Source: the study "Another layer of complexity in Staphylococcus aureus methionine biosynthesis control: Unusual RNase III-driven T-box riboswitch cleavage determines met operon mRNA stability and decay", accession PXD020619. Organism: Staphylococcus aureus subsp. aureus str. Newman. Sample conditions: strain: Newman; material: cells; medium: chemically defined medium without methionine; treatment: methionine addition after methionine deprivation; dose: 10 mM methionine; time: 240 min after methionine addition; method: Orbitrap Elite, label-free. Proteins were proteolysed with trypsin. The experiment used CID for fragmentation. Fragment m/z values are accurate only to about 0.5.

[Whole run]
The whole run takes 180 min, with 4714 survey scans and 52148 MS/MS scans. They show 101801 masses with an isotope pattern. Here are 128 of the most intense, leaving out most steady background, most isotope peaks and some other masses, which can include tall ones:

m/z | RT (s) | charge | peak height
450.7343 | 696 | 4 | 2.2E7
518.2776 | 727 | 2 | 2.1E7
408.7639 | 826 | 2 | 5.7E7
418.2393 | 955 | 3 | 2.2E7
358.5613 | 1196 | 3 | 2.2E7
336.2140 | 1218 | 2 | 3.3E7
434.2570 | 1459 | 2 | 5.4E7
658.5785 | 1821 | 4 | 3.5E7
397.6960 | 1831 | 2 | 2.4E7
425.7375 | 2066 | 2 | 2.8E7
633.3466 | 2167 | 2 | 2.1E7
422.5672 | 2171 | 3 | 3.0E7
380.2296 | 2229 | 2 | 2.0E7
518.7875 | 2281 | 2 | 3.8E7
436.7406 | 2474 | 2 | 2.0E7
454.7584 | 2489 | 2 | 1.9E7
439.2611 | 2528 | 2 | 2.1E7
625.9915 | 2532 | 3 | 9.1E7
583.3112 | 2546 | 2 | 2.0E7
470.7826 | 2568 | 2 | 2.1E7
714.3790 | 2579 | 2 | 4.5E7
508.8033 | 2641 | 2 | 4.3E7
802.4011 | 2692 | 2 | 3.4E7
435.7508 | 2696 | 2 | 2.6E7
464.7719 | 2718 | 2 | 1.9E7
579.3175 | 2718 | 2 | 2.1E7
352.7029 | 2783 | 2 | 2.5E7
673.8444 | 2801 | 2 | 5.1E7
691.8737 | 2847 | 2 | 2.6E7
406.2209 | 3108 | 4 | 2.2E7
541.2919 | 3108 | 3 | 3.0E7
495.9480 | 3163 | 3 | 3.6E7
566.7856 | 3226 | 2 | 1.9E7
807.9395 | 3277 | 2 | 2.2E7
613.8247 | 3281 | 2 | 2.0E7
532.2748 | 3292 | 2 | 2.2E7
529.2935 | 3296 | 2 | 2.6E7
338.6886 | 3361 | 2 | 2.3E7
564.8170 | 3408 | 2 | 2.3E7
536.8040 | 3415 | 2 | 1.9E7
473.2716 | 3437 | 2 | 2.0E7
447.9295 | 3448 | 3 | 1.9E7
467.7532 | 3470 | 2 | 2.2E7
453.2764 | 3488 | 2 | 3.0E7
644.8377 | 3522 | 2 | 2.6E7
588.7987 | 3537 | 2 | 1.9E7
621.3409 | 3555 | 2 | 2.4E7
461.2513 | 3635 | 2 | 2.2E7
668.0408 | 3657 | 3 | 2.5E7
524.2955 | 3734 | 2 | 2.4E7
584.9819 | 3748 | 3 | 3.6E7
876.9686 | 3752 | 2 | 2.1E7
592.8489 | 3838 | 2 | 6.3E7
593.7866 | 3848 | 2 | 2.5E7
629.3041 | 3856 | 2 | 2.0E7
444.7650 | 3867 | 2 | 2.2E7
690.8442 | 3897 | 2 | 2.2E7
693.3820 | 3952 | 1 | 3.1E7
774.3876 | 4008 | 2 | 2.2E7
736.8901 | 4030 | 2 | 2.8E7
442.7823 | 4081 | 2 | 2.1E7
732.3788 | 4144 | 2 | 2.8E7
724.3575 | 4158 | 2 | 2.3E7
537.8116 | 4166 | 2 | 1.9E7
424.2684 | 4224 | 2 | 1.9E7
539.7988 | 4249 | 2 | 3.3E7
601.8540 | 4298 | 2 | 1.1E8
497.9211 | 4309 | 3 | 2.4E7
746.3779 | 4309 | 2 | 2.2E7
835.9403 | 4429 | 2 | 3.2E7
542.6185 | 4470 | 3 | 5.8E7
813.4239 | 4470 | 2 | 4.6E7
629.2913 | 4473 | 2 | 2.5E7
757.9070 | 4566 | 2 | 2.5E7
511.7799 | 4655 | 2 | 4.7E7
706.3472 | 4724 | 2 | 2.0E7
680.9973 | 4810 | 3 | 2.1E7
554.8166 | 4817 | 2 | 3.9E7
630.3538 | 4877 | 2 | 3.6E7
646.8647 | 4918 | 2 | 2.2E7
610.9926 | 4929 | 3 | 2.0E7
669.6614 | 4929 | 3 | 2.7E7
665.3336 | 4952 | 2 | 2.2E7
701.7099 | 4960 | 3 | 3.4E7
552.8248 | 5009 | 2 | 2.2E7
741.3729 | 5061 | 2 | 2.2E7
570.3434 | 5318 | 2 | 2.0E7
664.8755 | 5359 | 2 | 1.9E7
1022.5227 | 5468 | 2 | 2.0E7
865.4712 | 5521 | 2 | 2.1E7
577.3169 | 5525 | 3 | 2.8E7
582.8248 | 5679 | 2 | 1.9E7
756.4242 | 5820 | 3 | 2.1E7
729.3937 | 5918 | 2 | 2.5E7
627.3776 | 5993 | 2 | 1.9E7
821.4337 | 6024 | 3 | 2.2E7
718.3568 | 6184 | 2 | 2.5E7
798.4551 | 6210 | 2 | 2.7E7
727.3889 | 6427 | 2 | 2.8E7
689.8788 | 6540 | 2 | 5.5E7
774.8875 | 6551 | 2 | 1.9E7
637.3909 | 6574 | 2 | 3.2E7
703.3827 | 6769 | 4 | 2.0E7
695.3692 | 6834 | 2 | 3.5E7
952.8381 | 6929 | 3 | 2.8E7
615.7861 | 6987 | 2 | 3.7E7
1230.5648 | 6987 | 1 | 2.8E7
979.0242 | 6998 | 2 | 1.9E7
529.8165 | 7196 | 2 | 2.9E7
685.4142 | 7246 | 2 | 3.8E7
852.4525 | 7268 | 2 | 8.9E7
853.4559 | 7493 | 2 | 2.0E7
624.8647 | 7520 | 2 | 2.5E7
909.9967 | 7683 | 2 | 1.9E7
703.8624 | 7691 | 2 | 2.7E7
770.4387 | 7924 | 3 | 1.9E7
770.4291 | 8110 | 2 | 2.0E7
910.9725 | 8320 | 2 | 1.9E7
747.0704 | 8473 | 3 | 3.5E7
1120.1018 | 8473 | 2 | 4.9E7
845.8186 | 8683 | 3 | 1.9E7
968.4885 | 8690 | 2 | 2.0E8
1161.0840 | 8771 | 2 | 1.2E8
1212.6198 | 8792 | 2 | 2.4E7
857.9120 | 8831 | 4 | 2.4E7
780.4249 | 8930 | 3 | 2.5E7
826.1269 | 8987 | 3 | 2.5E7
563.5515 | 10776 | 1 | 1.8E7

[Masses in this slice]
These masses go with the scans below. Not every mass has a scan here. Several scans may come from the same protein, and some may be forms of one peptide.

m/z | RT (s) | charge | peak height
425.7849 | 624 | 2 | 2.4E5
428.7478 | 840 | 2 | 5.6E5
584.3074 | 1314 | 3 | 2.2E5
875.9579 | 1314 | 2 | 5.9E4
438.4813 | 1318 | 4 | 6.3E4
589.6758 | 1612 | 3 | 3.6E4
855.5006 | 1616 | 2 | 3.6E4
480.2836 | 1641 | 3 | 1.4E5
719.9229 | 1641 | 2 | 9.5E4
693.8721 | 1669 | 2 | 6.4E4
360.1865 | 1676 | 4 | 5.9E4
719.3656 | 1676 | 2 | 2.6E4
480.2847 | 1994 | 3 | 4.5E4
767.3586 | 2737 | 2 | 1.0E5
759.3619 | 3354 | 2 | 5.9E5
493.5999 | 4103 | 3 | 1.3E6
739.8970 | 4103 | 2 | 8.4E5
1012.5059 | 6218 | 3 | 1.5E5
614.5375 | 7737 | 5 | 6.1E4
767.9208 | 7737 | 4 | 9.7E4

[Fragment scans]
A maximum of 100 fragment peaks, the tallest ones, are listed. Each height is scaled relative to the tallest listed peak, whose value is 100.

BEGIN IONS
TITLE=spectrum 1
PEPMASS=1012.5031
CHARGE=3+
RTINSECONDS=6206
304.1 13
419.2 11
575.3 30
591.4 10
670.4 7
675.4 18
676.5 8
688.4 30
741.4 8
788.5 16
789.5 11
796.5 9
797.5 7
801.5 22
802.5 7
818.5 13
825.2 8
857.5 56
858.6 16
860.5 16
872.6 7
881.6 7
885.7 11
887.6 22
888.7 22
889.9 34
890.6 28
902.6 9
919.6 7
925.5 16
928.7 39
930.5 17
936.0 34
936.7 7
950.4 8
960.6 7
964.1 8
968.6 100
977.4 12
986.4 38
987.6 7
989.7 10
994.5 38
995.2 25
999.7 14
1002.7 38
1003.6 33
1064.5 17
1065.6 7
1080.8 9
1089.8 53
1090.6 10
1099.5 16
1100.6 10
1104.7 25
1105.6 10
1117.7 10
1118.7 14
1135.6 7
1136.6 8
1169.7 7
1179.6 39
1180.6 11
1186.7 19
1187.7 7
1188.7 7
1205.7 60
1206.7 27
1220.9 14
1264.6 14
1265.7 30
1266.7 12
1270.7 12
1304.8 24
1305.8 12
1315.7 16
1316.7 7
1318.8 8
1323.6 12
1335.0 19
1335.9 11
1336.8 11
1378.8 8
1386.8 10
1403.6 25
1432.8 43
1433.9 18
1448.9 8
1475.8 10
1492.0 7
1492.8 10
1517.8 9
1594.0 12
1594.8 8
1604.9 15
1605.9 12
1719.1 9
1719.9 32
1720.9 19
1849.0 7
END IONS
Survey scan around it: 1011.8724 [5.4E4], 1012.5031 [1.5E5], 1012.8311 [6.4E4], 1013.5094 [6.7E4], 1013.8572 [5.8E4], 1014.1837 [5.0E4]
Leading candidate: TQHEVNQNIDPLKMAESLEPEQLNEK isolated at M+1 - favoured, 75%; else TQHEVNQN(deam)IDPLKMAESLEPEQLNEK - outside chance, 15%; else TQHEVN(deam)QNIDPLKMAESLEPEQLNEK - outside chance, 5%
The 1 Da shift has two readings: isotope or deamidation.
From: Acetolactate synthase (ilvB, A0A0H3K9N7)
Peak annotations under the best match: y_7 at 857.5 | y_8 +E at 986.4 | y_9 +L at 1099.5 | y_10 +S at 1186.7 | y_11 +E at 1315.7 | y_12 +A at 1386.8 | y_16++ at 928.7 | y_21++ at 1220.9 | y_23++ +EV at 1335.0 | y_24++ +H at 1403.6 | y_24+++ at 936.0 | b_7++ at 419.2 | b_9 +NI at 1064.5 | b_10 +D at 1179.6 | b_14++ at 825.2 | b_15 +A at 1719.9 | b_15++ at 860.5 | b_16 +E at 1849.0 | b_17++ +S at 968.6 | b_19++ +LE at 1089.8 | b_23++ at 1323.6 | y_10-NH3 at 1169.7 | y_16-H2O++ at 919.6 | y_13 or b_13 at 1517.8 | y_7 iso1 at 858.6 | y_8 iso1 at 987.6 | b_9 iso1 at 1065.6 | y_9 iso1 at 1100.6 | b_10 iso1 at 1180.6 | y_10 iso1 at 1187.7 | y_11 iso1 at 1316.7 | b_15 iso1 at 1720.9

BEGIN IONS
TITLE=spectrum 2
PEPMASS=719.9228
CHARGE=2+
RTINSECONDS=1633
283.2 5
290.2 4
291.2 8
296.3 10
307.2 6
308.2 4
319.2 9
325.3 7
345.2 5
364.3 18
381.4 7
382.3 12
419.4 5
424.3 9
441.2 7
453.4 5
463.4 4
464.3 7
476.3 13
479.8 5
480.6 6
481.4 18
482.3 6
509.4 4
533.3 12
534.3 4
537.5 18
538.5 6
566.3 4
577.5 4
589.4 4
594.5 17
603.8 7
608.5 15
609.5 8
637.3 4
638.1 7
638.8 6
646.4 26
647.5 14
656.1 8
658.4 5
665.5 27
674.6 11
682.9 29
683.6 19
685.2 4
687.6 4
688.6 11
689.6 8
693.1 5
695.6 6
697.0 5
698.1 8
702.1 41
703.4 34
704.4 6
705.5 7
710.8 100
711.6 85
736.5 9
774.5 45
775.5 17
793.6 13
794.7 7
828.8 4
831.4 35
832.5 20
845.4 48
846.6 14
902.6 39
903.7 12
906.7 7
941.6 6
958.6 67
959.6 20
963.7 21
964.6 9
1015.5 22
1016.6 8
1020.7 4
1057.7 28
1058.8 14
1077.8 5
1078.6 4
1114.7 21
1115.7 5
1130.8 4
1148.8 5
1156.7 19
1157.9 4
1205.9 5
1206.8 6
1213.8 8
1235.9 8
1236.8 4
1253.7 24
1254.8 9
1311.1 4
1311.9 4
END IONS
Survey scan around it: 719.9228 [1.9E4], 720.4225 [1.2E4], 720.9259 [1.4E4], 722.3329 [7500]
Leading candidate: no confident match

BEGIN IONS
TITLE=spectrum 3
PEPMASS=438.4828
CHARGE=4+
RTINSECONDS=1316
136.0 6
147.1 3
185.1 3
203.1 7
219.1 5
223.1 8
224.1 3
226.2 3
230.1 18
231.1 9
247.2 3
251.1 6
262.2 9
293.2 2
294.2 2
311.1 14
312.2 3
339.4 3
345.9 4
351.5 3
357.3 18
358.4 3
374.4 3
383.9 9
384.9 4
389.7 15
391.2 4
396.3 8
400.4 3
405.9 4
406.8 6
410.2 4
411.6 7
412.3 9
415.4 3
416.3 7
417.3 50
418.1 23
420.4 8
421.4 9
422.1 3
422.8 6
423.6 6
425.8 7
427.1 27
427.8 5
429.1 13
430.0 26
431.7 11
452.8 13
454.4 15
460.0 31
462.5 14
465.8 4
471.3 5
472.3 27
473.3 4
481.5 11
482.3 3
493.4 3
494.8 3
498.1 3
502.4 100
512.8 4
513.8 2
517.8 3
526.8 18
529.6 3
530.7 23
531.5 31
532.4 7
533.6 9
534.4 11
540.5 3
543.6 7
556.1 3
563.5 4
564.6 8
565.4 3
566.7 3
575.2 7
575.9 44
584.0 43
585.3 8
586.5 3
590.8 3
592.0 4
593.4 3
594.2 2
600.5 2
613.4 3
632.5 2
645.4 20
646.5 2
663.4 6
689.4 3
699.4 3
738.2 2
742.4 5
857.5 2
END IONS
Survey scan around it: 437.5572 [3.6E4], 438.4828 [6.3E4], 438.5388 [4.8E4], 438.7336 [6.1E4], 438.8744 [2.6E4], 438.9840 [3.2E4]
Leading candidate: SKTQHEVNQNIDPLK - secure, 99%
From: Acetolactate synthase (ilvB, A0A0H3K9N7)
Peak annotations: y_1 +K at 147.1 | y_3 +PL at 357.3 | y_4 +D at 472.3 | y_6 +NI at 699.4 | b_9++ at 526.8 | b_10++ +N at 584.0 | b_10+++ at 389.7 | y_5 or y_10++ at 585.3 | y_3 iso1 at 358.4 | y_4 iso1 at 473.3

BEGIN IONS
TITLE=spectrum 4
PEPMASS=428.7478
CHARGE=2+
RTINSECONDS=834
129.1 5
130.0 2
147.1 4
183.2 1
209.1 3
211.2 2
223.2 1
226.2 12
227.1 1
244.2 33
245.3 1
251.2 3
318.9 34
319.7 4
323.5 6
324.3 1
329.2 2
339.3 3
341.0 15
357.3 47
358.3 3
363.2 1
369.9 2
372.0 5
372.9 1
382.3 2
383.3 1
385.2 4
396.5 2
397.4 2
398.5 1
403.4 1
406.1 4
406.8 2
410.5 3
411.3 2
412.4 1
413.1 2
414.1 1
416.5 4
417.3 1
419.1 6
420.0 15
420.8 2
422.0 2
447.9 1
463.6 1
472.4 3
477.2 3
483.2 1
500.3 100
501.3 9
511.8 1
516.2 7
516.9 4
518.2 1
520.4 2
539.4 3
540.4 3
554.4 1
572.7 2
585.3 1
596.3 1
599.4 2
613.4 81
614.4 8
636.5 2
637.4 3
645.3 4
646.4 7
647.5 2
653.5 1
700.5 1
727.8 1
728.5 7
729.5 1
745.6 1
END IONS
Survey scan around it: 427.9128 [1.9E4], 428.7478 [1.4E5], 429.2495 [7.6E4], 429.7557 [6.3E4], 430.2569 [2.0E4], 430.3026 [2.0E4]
Leading candidate: RVEDIPK - secure, 99%
From: Acetolactate synthase (ilvB, A0A0H3K9N7)
Peak annotations: y_1 +K at 147.1 | y_2 +P at 244.2 | y_4 +DI at 472.4 | b_3 +RVE at 385.2 | b_4 +D at 500.3 | b_5 +I at 613.4 | y_2-H2O at 226.2 | y_3-H2O at 339.3 | y_3 or a_3 at 357.3 | precursor-H2O++ at 420.0 | b_4 iso1 at 501.3 | b_5 iso1 at 614.4

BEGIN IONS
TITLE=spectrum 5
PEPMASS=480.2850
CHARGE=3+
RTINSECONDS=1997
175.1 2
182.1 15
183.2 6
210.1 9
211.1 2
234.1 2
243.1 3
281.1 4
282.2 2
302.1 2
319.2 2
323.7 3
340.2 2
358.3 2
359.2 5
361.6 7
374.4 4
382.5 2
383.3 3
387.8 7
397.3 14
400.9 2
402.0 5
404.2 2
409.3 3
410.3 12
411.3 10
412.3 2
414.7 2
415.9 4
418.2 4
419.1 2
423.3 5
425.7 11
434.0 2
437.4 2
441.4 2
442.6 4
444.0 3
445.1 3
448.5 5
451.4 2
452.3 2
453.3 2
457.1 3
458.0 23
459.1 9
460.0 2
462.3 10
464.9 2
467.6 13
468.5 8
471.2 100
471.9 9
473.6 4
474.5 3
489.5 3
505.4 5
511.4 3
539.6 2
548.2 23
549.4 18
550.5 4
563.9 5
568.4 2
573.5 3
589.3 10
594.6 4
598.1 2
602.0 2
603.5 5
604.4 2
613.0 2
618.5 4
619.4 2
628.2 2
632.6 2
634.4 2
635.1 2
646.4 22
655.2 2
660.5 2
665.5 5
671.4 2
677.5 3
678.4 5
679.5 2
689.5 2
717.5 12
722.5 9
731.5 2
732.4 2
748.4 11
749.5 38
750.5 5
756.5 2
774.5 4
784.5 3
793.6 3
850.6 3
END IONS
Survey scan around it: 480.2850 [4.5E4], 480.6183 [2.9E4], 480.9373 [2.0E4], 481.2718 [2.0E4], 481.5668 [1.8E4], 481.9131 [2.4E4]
Leading candidate: (cam)-KPVVLAGAGINQSK - uncertain, 40%; else K(cam)PVVLAGAGINQSK - outside chance, 20%; else other - uncertain, 40%
Positional isomers that this scan does not fully resolve.
From: Acetolactate synthase (ilvB, A0A0H3K9N7), if the peptide is right
Peak annotations under the best match: y_5 at 589.3 | y_6 +G at 646.4 | y_7 +A at 717.5 | y_8 +G at 774.5 | b_6 at 665.5 | b_7 +G at 722.5 | b_8 +A at 793.6 | b_8++ at 397.3 | b_9 +G at 850.6 | b_9++ at 425.7 | y_10-H2O++ or y_10-NH3++ at 471.2

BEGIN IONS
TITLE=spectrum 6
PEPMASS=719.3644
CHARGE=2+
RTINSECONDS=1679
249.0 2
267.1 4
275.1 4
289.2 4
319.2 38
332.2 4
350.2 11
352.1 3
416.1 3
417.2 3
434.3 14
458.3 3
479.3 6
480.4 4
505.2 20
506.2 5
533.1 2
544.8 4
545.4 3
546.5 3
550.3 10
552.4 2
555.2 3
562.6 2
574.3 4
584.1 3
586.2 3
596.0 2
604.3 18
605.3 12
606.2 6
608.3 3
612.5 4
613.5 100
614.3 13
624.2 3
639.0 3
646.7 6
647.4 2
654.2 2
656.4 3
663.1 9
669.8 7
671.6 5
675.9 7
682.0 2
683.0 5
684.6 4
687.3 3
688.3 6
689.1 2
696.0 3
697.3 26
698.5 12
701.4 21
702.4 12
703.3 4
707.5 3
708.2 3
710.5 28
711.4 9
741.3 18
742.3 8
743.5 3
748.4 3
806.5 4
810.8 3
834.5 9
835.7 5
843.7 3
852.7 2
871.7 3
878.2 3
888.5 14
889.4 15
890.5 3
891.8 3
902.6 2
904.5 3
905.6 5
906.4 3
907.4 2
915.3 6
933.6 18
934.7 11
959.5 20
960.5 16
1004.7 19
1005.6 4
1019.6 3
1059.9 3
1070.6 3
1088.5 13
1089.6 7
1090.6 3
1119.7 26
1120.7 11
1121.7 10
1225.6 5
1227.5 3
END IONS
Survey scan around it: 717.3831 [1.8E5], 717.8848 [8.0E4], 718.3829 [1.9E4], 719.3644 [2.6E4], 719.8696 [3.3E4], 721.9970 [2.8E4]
Leading candidate: IVHEAFHVAN(deam)SGR - secure, 99%
From: Acetolactate synthase (ilvB, A0A0H3K9N7)
Peak annotations: y_3 +SGR at 319.2 | y_4 +N(deam) at 434.3 | y_5 +A at 505.2 | y_6 +V at 604.3 | y_7 +H at 741.3 | y_8 +F at 888.5 | y_9 +A at 959.5 | y_10 +E at 1088.5 | y_11 +H at 1225.6 | y_11++ at 613.5 | y_12++ +V at 663.1 | b_3 +IVH at 350.2 | b_4 +E at 479.3 | b_5 +A at 550.3 | b_6 +F at 697.3 | b_7 +H at 834.5 | b_8 +V at 933.6 | b_9 +A at 1004.7 | b_10 +N(deam) at 1119.7 | y_4-NH3 at 417.2 | b_3-H2O at 332.2 | precursor-H2O++ at 710.5 | y_5 iso1 at 506.2 | b_6 iso1 at 698.5 | y_7 iso1 at 742.3 | b_7 iso1 at 835.7 | b_8 iso1 at 934.7 | y_9 iso1 at 960.5 | b_9 iso1 at 1005.6 | y_10 iso1 at 1089.6 | b_10 iso1 at 1120.7

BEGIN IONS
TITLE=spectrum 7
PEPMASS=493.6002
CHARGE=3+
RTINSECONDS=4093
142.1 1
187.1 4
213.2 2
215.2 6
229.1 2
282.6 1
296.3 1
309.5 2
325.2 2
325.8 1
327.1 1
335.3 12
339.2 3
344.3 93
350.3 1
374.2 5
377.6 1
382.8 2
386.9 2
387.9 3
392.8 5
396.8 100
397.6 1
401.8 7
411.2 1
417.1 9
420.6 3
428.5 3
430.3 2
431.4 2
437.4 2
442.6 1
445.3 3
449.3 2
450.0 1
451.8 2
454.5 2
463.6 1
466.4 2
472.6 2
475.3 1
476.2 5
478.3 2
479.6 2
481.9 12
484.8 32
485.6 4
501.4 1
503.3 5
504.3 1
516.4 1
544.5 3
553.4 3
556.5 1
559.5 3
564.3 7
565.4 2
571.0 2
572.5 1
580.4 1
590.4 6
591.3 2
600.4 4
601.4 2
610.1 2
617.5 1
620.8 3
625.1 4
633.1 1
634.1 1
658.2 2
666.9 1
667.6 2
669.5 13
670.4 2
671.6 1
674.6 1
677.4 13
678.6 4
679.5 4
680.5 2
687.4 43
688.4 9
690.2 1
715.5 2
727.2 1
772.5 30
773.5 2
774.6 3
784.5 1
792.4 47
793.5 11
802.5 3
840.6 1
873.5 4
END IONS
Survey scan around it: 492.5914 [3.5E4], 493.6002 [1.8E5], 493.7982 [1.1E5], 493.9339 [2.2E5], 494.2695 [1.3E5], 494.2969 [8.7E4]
Leading candidate: IVHVDIDPSEINK - secure, 99%
From: Acetolactate synthase (ilvB, A0A0H3K9N7)
Peak annotations: y_4 at 503.3 | y_5 +S at 590.4 | y_6 +P at 687.4 | y_6++ at 344.3 | y_7 +D at 802.5 | y_7++ at 401.8 | b_4 at 449.3 | b_5 +D at 564.3 | b_6 +I at 677.4 | b_6++ at 339.2 | b_7 +D at 792.4 | b_7++ at 396.8 | b_8++ +P at 445.3 | b_10++ +SE at 553.4 | y_6-H2O at 669.5 | y_6-H2O++ at 335.3 | y_11-H2O+++ at 417.1 | y_4 iso1 at 504.3 | b_5 iso1 at 565.4 | y_5 iso1 at 591.3 | y_6-H2O iso1 at 670.4 | b_6 iso1 at 678.6 | y_6 iso1 at 688.4 | b_7 iso1 at 793.5

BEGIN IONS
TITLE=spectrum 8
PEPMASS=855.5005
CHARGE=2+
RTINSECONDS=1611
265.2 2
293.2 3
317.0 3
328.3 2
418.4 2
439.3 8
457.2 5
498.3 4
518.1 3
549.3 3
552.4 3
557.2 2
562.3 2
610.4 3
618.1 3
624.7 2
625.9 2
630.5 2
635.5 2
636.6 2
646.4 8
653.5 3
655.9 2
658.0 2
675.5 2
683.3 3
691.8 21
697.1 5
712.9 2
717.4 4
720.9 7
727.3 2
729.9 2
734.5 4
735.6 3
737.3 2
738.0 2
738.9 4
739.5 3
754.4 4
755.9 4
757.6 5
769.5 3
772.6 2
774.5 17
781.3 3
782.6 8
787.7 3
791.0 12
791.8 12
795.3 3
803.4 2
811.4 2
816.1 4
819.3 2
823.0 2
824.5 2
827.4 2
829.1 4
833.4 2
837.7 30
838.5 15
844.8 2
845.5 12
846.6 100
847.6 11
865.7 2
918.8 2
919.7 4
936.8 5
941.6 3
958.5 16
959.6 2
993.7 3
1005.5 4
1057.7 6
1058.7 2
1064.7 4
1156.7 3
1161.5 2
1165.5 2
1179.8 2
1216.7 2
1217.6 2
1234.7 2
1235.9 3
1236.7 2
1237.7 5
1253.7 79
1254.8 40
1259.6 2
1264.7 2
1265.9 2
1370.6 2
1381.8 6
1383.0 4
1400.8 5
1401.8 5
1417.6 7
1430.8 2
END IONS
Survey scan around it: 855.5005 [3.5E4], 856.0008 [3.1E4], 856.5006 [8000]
Leading candidate: EAKKPVVLAGAGINQSK - secure, 99%
From: Acetolactate synthase (ilvB, A0A0H3K9N7)
Peak annotations: y_6 at 646.4 | y_7 +A at 717.4 | y_8 +G at 774.5 | y_9 +A at 845.5 | y_10 +L at 958.5 | y_11 +V at 1057.7 | y_12 +V at 1156.7 | y_13 +P at 1253.7 | y_14 +K at 1381.8 | y_14++ at 691.8 | y_16++ +AK at 791.0 | b_6 at 653.5 | b_8 +VL at 865.7 | b_9 +A at 936.8 | b_10 +G at 993.7 | b_11 +A at 1064.7 | y_9-H2O at 827.4 | y_10-NH3 at 941.6 | b_4-H2O at 439.3 | b_6-H2O at 635.5 | b_7-H2O at 734.5 | b_13-H2O at 1216.7 | a_8 at 837.7 | precursor-H2O++ at 846.6 | y_10 iso1 at 959.6 | y_11 iso1 at 1058.7 | y_13 iso1 at 1254.8 | y_14 iso1 at 1383.0

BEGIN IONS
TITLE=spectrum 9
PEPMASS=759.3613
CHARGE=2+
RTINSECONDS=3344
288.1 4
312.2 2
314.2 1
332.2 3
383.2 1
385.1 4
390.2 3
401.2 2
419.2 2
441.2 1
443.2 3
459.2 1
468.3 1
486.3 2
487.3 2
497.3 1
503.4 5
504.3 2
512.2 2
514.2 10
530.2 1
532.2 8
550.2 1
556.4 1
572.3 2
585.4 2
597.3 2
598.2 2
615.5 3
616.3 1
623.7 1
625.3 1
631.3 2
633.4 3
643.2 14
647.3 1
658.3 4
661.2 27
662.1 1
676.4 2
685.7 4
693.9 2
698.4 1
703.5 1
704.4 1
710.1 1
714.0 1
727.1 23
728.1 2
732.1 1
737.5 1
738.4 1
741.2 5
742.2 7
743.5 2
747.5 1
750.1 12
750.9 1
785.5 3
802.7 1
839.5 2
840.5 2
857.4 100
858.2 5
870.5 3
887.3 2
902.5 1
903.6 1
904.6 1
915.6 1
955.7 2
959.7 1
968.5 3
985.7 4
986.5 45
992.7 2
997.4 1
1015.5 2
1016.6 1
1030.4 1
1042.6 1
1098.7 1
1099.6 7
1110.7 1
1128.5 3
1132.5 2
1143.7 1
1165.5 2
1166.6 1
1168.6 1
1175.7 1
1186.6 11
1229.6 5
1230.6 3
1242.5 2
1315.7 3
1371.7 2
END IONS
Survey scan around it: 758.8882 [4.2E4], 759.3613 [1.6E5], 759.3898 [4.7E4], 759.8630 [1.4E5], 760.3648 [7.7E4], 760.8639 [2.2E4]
Leading candidate: MAESLEPEQLNEK - secure, 99%
From: Acetolactate synthase (ilvB, A0A0H3K9N7)
Peak annotations: y_3 +NEK at 390.2 | y_4 +L at 503.4 | y_5 +Q at 631.3 | y_7 +PE at 857.4 | y_8 +E at 986.5 | y_9 +L at 1099.6 | y_10 +S at 1186.6 | y_11 +E at 1315.7 | y_11++ at 658.3 | b_3 +MAE at 332.2 | b_5 +SL at 532.2 | b_6 +E at 661.2 | b_8 +PE at 887.3 | b_9 +Q at 1015.5 | b_10 +L at 1128.5 | y_4-NH3 at 486.3 | y_8-H2O at 968.5 | b_4-H2O at 401.2 | b_5-H2O at 514.2 | b_6-H2O at 643.2 | a_6 at 633.4 | precursor-H2O++ at 750.1 | b_6 iso1 at 662.1 | b_9 iso1 at 1016.6

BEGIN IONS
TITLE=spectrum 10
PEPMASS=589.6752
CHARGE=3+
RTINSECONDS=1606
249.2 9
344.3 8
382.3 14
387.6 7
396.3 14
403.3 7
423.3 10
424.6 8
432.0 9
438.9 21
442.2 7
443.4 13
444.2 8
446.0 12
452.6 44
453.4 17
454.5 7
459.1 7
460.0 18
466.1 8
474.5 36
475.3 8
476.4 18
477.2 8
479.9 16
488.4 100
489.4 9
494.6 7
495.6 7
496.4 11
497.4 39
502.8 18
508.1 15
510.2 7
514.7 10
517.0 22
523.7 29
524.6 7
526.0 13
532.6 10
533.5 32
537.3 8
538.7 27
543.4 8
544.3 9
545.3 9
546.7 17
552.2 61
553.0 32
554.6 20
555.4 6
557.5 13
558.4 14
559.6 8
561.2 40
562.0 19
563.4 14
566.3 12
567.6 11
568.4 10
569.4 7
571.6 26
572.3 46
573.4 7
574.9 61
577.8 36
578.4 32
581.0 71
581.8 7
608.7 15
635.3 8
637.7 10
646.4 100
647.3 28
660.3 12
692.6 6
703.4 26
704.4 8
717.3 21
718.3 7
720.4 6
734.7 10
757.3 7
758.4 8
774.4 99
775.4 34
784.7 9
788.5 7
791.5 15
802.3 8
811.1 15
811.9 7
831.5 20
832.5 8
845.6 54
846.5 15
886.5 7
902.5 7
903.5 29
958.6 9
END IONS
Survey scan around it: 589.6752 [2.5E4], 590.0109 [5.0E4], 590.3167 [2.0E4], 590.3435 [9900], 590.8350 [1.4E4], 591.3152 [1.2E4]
Leading candidate: (cam)-EAKKPVVLAGAGINQSK - outside chance, 30%; else EAK(cam)KPVVLAGAGINQSK - outside chance, 15%; else EAKK(cam)PVVLAGAGINQSK - outside chance, 15%; else E(cam)AKKPVVLAGAGINQSK - outside chance, 5%; else other - outside chance, 35%
Positional isomers that this scan does not fully resolve.
From: Acetolactate synthase (ilvB, A0A0H3K9N7), if the peptide is right
Peak annotations under the best match: y_4 at 476.4 | y_6 +GI at 646.4 | y_7 +A at 717.3 | y_8 +G at 774.4 | y_9 +A at 845.6 | y_9++ at 423.3 | y_10 +L at 958.6 | y_10++ at 479.9 | b_9++ at 497.4 | b_10++ +G at 526.0 | b_11++ +A at 561.2 | b_14++ +GIN at 703.4 | b_16++ +QS at 811.1 | y_3-H2O at 344.3 | b_9-H2O++ at 488.4 | b_12-H2O++ at 581.0 | y_4 iso1 at 477.2 | y_6 iso1 at 647.3 | y_7 iso1 at 718.3 | y_8 iso1 at 775.4 | y_9 iso1 at 846.5

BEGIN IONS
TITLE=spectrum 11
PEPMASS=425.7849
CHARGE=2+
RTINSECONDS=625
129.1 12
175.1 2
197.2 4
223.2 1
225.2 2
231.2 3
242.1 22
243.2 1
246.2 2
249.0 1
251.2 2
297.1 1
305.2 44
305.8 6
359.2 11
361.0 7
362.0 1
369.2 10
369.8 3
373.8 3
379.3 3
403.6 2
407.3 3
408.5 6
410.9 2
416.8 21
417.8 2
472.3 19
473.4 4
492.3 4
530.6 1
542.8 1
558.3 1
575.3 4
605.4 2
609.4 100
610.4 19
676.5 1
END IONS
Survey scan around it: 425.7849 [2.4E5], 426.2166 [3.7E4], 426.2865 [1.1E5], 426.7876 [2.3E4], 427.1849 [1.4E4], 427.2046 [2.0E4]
Leading candidate: IKHILAR - secure, 99%
From: Acetolactate synthase (ilvB, A0A0H3K9N7)
Peak annotations: y_1 +R at 175.1 | y_2 +A at 246.2 | y_3 +L at 359.2 | y_4 +I at 472.3 | y_5 +H at 609.4 | y_5++ at 305.2 | y_6++ +K at 369.2 | b_2 +IK at 242.1 | b_3 +H at 379.3 | b_4 +I at 492.3 | b_5 +L at 605.4 | b_2-NH3 at 225.2 | precursor-H2O++ at 416.8 | y_4 iso1 at 473.4 | y_5 iso1 at 610.4

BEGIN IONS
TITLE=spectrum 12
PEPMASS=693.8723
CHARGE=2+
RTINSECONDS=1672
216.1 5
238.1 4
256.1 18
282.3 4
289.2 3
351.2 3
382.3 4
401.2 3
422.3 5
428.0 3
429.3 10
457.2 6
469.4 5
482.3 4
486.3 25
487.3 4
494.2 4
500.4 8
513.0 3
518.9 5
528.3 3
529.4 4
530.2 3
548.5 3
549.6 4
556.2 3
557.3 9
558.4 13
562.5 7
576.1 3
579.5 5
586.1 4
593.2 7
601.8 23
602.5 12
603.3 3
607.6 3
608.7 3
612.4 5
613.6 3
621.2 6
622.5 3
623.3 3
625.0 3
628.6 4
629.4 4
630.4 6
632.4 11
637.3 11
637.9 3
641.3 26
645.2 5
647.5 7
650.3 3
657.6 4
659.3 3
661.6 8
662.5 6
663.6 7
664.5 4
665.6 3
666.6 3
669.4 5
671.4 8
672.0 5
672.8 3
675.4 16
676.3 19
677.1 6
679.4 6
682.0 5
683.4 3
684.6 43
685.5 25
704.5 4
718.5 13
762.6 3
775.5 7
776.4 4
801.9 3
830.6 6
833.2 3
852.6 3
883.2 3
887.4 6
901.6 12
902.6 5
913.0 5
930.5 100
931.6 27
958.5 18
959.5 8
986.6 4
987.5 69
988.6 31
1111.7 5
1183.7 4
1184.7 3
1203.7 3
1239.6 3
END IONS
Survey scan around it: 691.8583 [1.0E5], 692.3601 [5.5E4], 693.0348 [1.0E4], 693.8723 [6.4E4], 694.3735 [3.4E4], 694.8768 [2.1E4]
Leading candidate: LASK(cam)PDAFAPNAK - uncertain, 55%; else LASKPD(cam)AFAPNAK - outside chance, 10%; else other - outside chance, 35%
Positional isomers that this scan does not fully resolve.
From: Acetolactate synthase (ilvB, A0A0H3K9N7), if the peptide is right
Peak annotations under the best match: y_4 at 429.3 | y_5 +A at 500.4 | y_6 +F at 647.5 | y_7 +A at 718.5 | y_9 +PD at 930.5 | y_10++ +K(cam) at 558.4 | y_11++ +S at 601.8 | y_12++ +A at 637.3 | b_6 at 669.4 | b_8 +AF at 887.4 | b_9 +A at 958.5 | y_5-H2O at 482.3 | y_6-NH3 at 630.4 | precursor-H2O++ at 684.6 | y_9 iso1 at 931.6 | b_9 iso1 at 959.5

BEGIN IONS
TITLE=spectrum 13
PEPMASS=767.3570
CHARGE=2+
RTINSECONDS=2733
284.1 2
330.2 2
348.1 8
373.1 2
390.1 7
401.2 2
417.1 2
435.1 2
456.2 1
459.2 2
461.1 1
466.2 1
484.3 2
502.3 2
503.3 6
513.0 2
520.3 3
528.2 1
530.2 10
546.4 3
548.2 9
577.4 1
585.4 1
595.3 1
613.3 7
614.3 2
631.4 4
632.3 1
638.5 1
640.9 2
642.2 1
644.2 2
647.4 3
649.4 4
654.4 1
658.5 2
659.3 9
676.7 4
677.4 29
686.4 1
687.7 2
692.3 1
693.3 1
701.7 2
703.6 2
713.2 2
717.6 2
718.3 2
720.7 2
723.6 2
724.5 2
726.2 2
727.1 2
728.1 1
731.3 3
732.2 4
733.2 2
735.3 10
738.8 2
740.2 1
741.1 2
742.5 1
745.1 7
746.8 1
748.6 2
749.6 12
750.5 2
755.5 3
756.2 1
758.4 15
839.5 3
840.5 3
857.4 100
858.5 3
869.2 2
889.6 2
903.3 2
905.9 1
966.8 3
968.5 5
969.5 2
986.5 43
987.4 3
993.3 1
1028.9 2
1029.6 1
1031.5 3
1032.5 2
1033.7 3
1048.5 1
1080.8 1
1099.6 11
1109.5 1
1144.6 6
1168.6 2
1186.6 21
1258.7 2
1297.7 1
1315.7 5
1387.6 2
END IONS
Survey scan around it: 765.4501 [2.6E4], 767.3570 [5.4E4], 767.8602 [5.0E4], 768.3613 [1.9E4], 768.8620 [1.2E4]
Compared with scan 9, the neutral mass is about 15.99 Da heavier. Recurring here: scan 9's y_4, y_5, y_7, y_8, y_9, y_10, y_11 and y_11++. Moved by the same mass: that scan's b_3 to 348.1, b_5 to 548.2, b_6 to 677.4, b_9 to 1031.5, b_10 to 1144.6.
Leading candidate: M(ox)AESLEPEQLNEK - secure, 99%
From: Acetolactate synthase (ilvB, A0A0H3K9N7)
Peak annotations: y_3 +NEK at 390.1 | y_4 +L at 503.3 | y_5 +Q at 631.4 | y_7 +PE at 857.4 | y_8 +E at 986.5 | y_9 +L at 1099.6 | y_10 +S at 1186.6 | y_11 +E at 1315.7 | y_11++ at 658.5 | b_3 +M(ox)AE at 348.1 | b_4 +S at 435.1 | b_5 +L at 548.2 | b_6 +E at 677.4 | b_9 +PEQ at 1031.5 | b_10 +L at 1144.6 | b_11 +N at 1258.7 | b_12 +E at 1387.6 | y_5-H2O at 613.3 | y_7-H2O at 839.5 | y_7-NH3 at 840.5 | y_8-H2O at 968.5 | b_3-H2O at 330.2 | b_5-H2O at 530.2 | b_6-H2O at 659.3 | a_5 at 520.3 | precursor-H2O++ at 758.4 | y_5 iso1 at 632.3 | y_7 iso1 at 858.5 | y_8 iso1 at 987.4 | b_9 iso1 at 1032.5

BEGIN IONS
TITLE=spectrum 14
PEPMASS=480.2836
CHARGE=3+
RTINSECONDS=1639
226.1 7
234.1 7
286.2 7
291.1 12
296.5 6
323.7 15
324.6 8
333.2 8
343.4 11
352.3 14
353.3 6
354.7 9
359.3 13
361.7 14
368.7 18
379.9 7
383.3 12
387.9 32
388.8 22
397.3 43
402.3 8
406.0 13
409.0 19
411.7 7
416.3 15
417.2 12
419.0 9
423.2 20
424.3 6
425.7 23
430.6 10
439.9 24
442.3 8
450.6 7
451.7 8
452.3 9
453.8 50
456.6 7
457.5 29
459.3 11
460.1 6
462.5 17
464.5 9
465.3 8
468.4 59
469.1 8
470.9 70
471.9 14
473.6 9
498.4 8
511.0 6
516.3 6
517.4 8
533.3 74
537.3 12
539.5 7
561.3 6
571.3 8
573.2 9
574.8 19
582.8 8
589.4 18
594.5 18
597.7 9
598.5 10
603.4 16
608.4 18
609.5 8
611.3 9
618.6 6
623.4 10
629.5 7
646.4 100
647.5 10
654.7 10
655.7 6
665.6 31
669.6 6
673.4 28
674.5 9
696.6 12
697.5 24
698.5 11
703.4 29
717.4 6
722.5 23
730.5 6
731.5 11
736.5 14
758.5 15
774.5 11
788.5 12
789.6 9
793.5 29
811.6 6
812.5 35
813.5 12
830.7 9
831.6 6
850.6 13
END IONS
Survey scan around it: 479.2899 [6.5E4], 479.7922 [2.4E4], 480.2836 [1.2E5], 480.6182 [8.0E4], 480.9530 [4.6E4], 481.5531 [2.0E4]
Leading candidate: no peptide assigned

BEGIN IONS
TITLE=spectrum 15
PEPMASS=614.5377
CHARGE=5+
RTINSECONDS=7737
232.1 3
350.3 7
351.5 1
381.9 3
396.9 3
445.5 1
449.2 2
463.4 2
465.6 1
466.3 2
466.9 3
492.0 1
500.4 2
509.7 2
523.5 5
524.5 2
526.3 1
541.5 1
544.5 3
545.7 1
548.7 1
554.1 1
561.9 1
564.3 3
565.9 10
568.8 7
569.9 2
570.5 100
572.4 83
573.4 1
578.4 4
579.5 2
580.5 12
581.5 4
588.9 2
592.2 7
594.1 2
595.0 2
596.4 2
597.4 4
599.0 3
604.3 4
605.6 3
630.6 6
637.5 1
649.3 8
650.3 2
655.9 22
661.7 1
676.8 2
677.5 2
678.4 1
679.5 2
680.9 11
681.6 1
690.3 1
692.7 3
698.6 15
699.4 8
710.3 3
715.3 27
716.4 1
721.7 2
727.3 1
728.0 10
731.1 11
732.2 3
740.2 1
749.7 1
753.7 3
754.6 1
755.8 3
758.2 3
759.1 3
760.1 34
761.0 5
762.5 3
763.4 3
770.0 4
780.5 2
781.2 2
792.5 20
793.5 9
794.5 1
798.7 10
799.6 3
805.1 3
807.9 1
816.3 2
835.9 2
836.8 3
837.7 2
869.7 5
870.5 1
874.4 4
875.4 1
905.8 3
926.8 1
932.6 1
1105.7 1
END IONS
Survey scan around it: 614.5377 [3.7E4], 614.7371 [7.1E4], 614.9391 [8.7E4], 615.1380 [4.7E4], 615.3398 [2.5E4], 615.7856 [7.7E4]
Against scan 7, the neutral mass is about 1589.87 Da heavier. Shared peaks include scan 7's b_4, b_5, b_6 and b_7.
Leading candidate: IVHVDIDPSEINKVIHVDLGIIADC(cam)KR - secure, 99%
From: Acetolactate synthase (ilvB, A0A0H3K9N7)
Peak annotations: y_4 at 578.4 | y_5 +A at 649.3 | y_6 +I at 762.5 | y_14++ at 805.1 | y_18+++ at 698.6 | y_20+++ +PS at 760.1 | b_3 +IVH at 350.3 | b_4 +V at 449.2 | b_5 +D at 564.3 | b_6 +I at 677.5 | b_7 +D at 792.5 | b_13++ at 731.1 | b_14++ +V at 780.5 | y_5 iso1 at 650.3 | b_7 iso1 at 793.5

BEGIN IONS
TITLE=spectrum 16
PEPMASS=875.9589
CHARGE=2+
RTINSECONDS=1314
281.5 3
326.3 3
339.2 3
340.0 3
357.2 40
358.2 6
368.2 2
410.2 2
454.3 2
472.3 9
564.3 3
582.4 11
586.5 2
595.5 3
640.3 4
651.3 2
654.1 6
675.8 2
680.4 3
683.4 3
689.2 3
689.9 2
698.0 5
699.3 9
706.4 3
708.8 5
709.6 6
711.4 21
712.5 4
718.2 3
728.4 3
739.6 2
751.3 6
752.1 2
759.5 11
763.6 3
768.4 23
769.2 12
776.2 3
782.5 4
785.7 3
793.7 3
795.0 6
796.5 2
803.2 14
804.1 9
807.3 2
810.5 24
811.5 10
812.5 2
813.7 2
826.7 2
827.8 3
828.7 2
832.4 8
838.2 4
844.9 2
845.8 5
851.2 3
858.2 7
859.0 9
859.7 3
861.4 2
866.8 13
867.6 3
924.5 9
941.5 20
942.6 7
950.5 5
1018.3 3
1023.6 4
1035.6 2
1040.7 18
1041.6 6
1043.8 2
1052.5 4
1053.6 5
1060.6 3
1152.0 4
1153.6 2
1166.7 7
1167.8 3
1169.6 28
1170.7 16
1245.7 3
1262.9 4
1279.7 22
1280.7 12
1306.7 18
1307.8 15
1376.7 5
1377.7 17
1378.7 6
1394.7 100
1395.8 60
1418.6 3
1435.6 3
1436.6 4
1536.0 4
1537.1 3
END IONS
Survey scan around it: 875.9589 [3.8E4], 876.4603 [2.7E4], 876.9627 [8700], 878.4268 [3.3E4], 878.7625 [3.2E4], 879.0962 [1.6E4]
Same neutral mass as scan 3, in a different charge state and at about the same time. Recurring here: scan 3's y_3, y_4 and y_6.
Leading candidate: SKTQHEVNQNIDPLK - secure, 99%
From: Acetolactate synthase (ilvB, A0A0H3K9N7)
Peak annotations: y_3 +PLK at 357.2 | y_4 +D at 472.3 | y_6 +NI at 699.3 | y_8 +NQ at 941.5 | y_9 +V at 1040.7 | y_10 +E at 1169.6 | y_11 +H at 1306.7 | y_13++ +TQ at 768.4 | y_14++ +K at 832.4 | b_5 at 582.4 | b_6 +E at 711.4 | b_8 +VN at 924.5 | b_9 +Q at 1052.5 | b_10 +N at 1166.7 | b_11 +I at 1279.7 | b_12 +D at 1394.7 | b_14++ +PL at 803.2 | y_4-H2O at 454.3 | y_9-NH3 at 1023.6 | y_13-H2O++ at 759.5 | b_5-H2O at 564.3 | b_9-NH3 at 1035.6 | b_12-H2O at 1376.7 | b_12-NH3 at 1377.7 | a_6 at 683.4 | b_7 or y_7-NH3 at 810.5 | precursor-H2O++ at 866.8 | y_3 iso1 at 358.2 | b_6 iso1 at 712.5 | y_8 iso1 at 942.6 | y_9 iso1 at 1041.6 | b_10 iso1 at 1167.8 | y_10 iso1 at 1170.7 | b_11 iso1 at 1280.7 | y_11 iso1 at 1307.8 | b_12-NH3 iso1 at 1378.7 | b_12 iso1 at 1395.8

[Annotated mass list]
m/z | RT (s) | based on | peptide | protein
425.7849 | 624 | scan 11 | IKHILAR | ilvB
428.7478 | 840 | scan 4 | RVEDIPK | ilvB
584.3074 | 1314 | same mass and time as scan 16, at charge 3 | SKTQHEVNQNIDPLK | ilvB
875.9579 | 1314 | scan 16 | SKTQHEVNQNIDPLK | ilvB
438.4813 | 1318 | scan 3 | SKTQHEVNQNIDPLK | ilvB
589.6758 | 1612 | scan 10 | (cam)-EAKKPVVLAGAGINQSK (only a guess) | ilvB, if the peptide is right
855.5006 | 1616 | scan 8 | EAKKPVVLAGAGINQSK | ilvB
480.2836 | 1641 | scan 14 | unlabelled | -
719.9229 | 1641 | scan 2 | unlabelled | -
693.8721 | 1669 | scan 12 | LASK(cam)PDAFAPNAK (uncertain) | ilvB, if the peptide is right
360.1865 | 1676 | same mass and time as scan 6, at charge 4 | IVHEAFHVAN(deam)SGR | ilvB
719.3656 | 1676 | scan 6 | IVHEAFHVAN(deam)SGR | ilvB
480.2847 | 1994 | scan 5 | (cam)-KPVVLAGAGINQSK (only a guess) | ilvB, if the peptide is right
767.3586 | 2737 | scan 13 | M(ox)AESLEPEQLNEK | ilvB
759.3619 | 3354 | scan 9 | MAESLEPEQLNEK | ilvB
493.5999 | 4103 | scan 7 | IVHVDIDPSEINK | ilvB
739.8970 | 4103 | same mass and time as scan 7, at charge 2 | IVHVDIDPSEINK | ilvB
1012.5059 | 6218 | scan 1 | TQHEVNQNIDPLKMAESLEPEQLNEK isolated at M+1 (uncertain) | ilvB
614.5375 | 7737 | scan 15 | IVHVDIDPSEINKVIHVDLGIIADC(cam)KR | ilvB
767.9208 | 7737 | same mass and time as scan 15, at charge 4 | IVHVDIDPSEINKVIHVDLGIIADC(cam)KR | ilvB

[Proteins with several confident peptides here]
- Scans 1, 3, 4, 6, 7, 8, 9, 11, 13, 15 and 16: 9 peptides of Acetolactate synthase (ilvB, A0A0H3K9N7). These scans cover residues 2-29, 73-79, 164-183, 233-249 and 328-354 of its 589 residues. Scans 5, 10 and 12 may belong here too.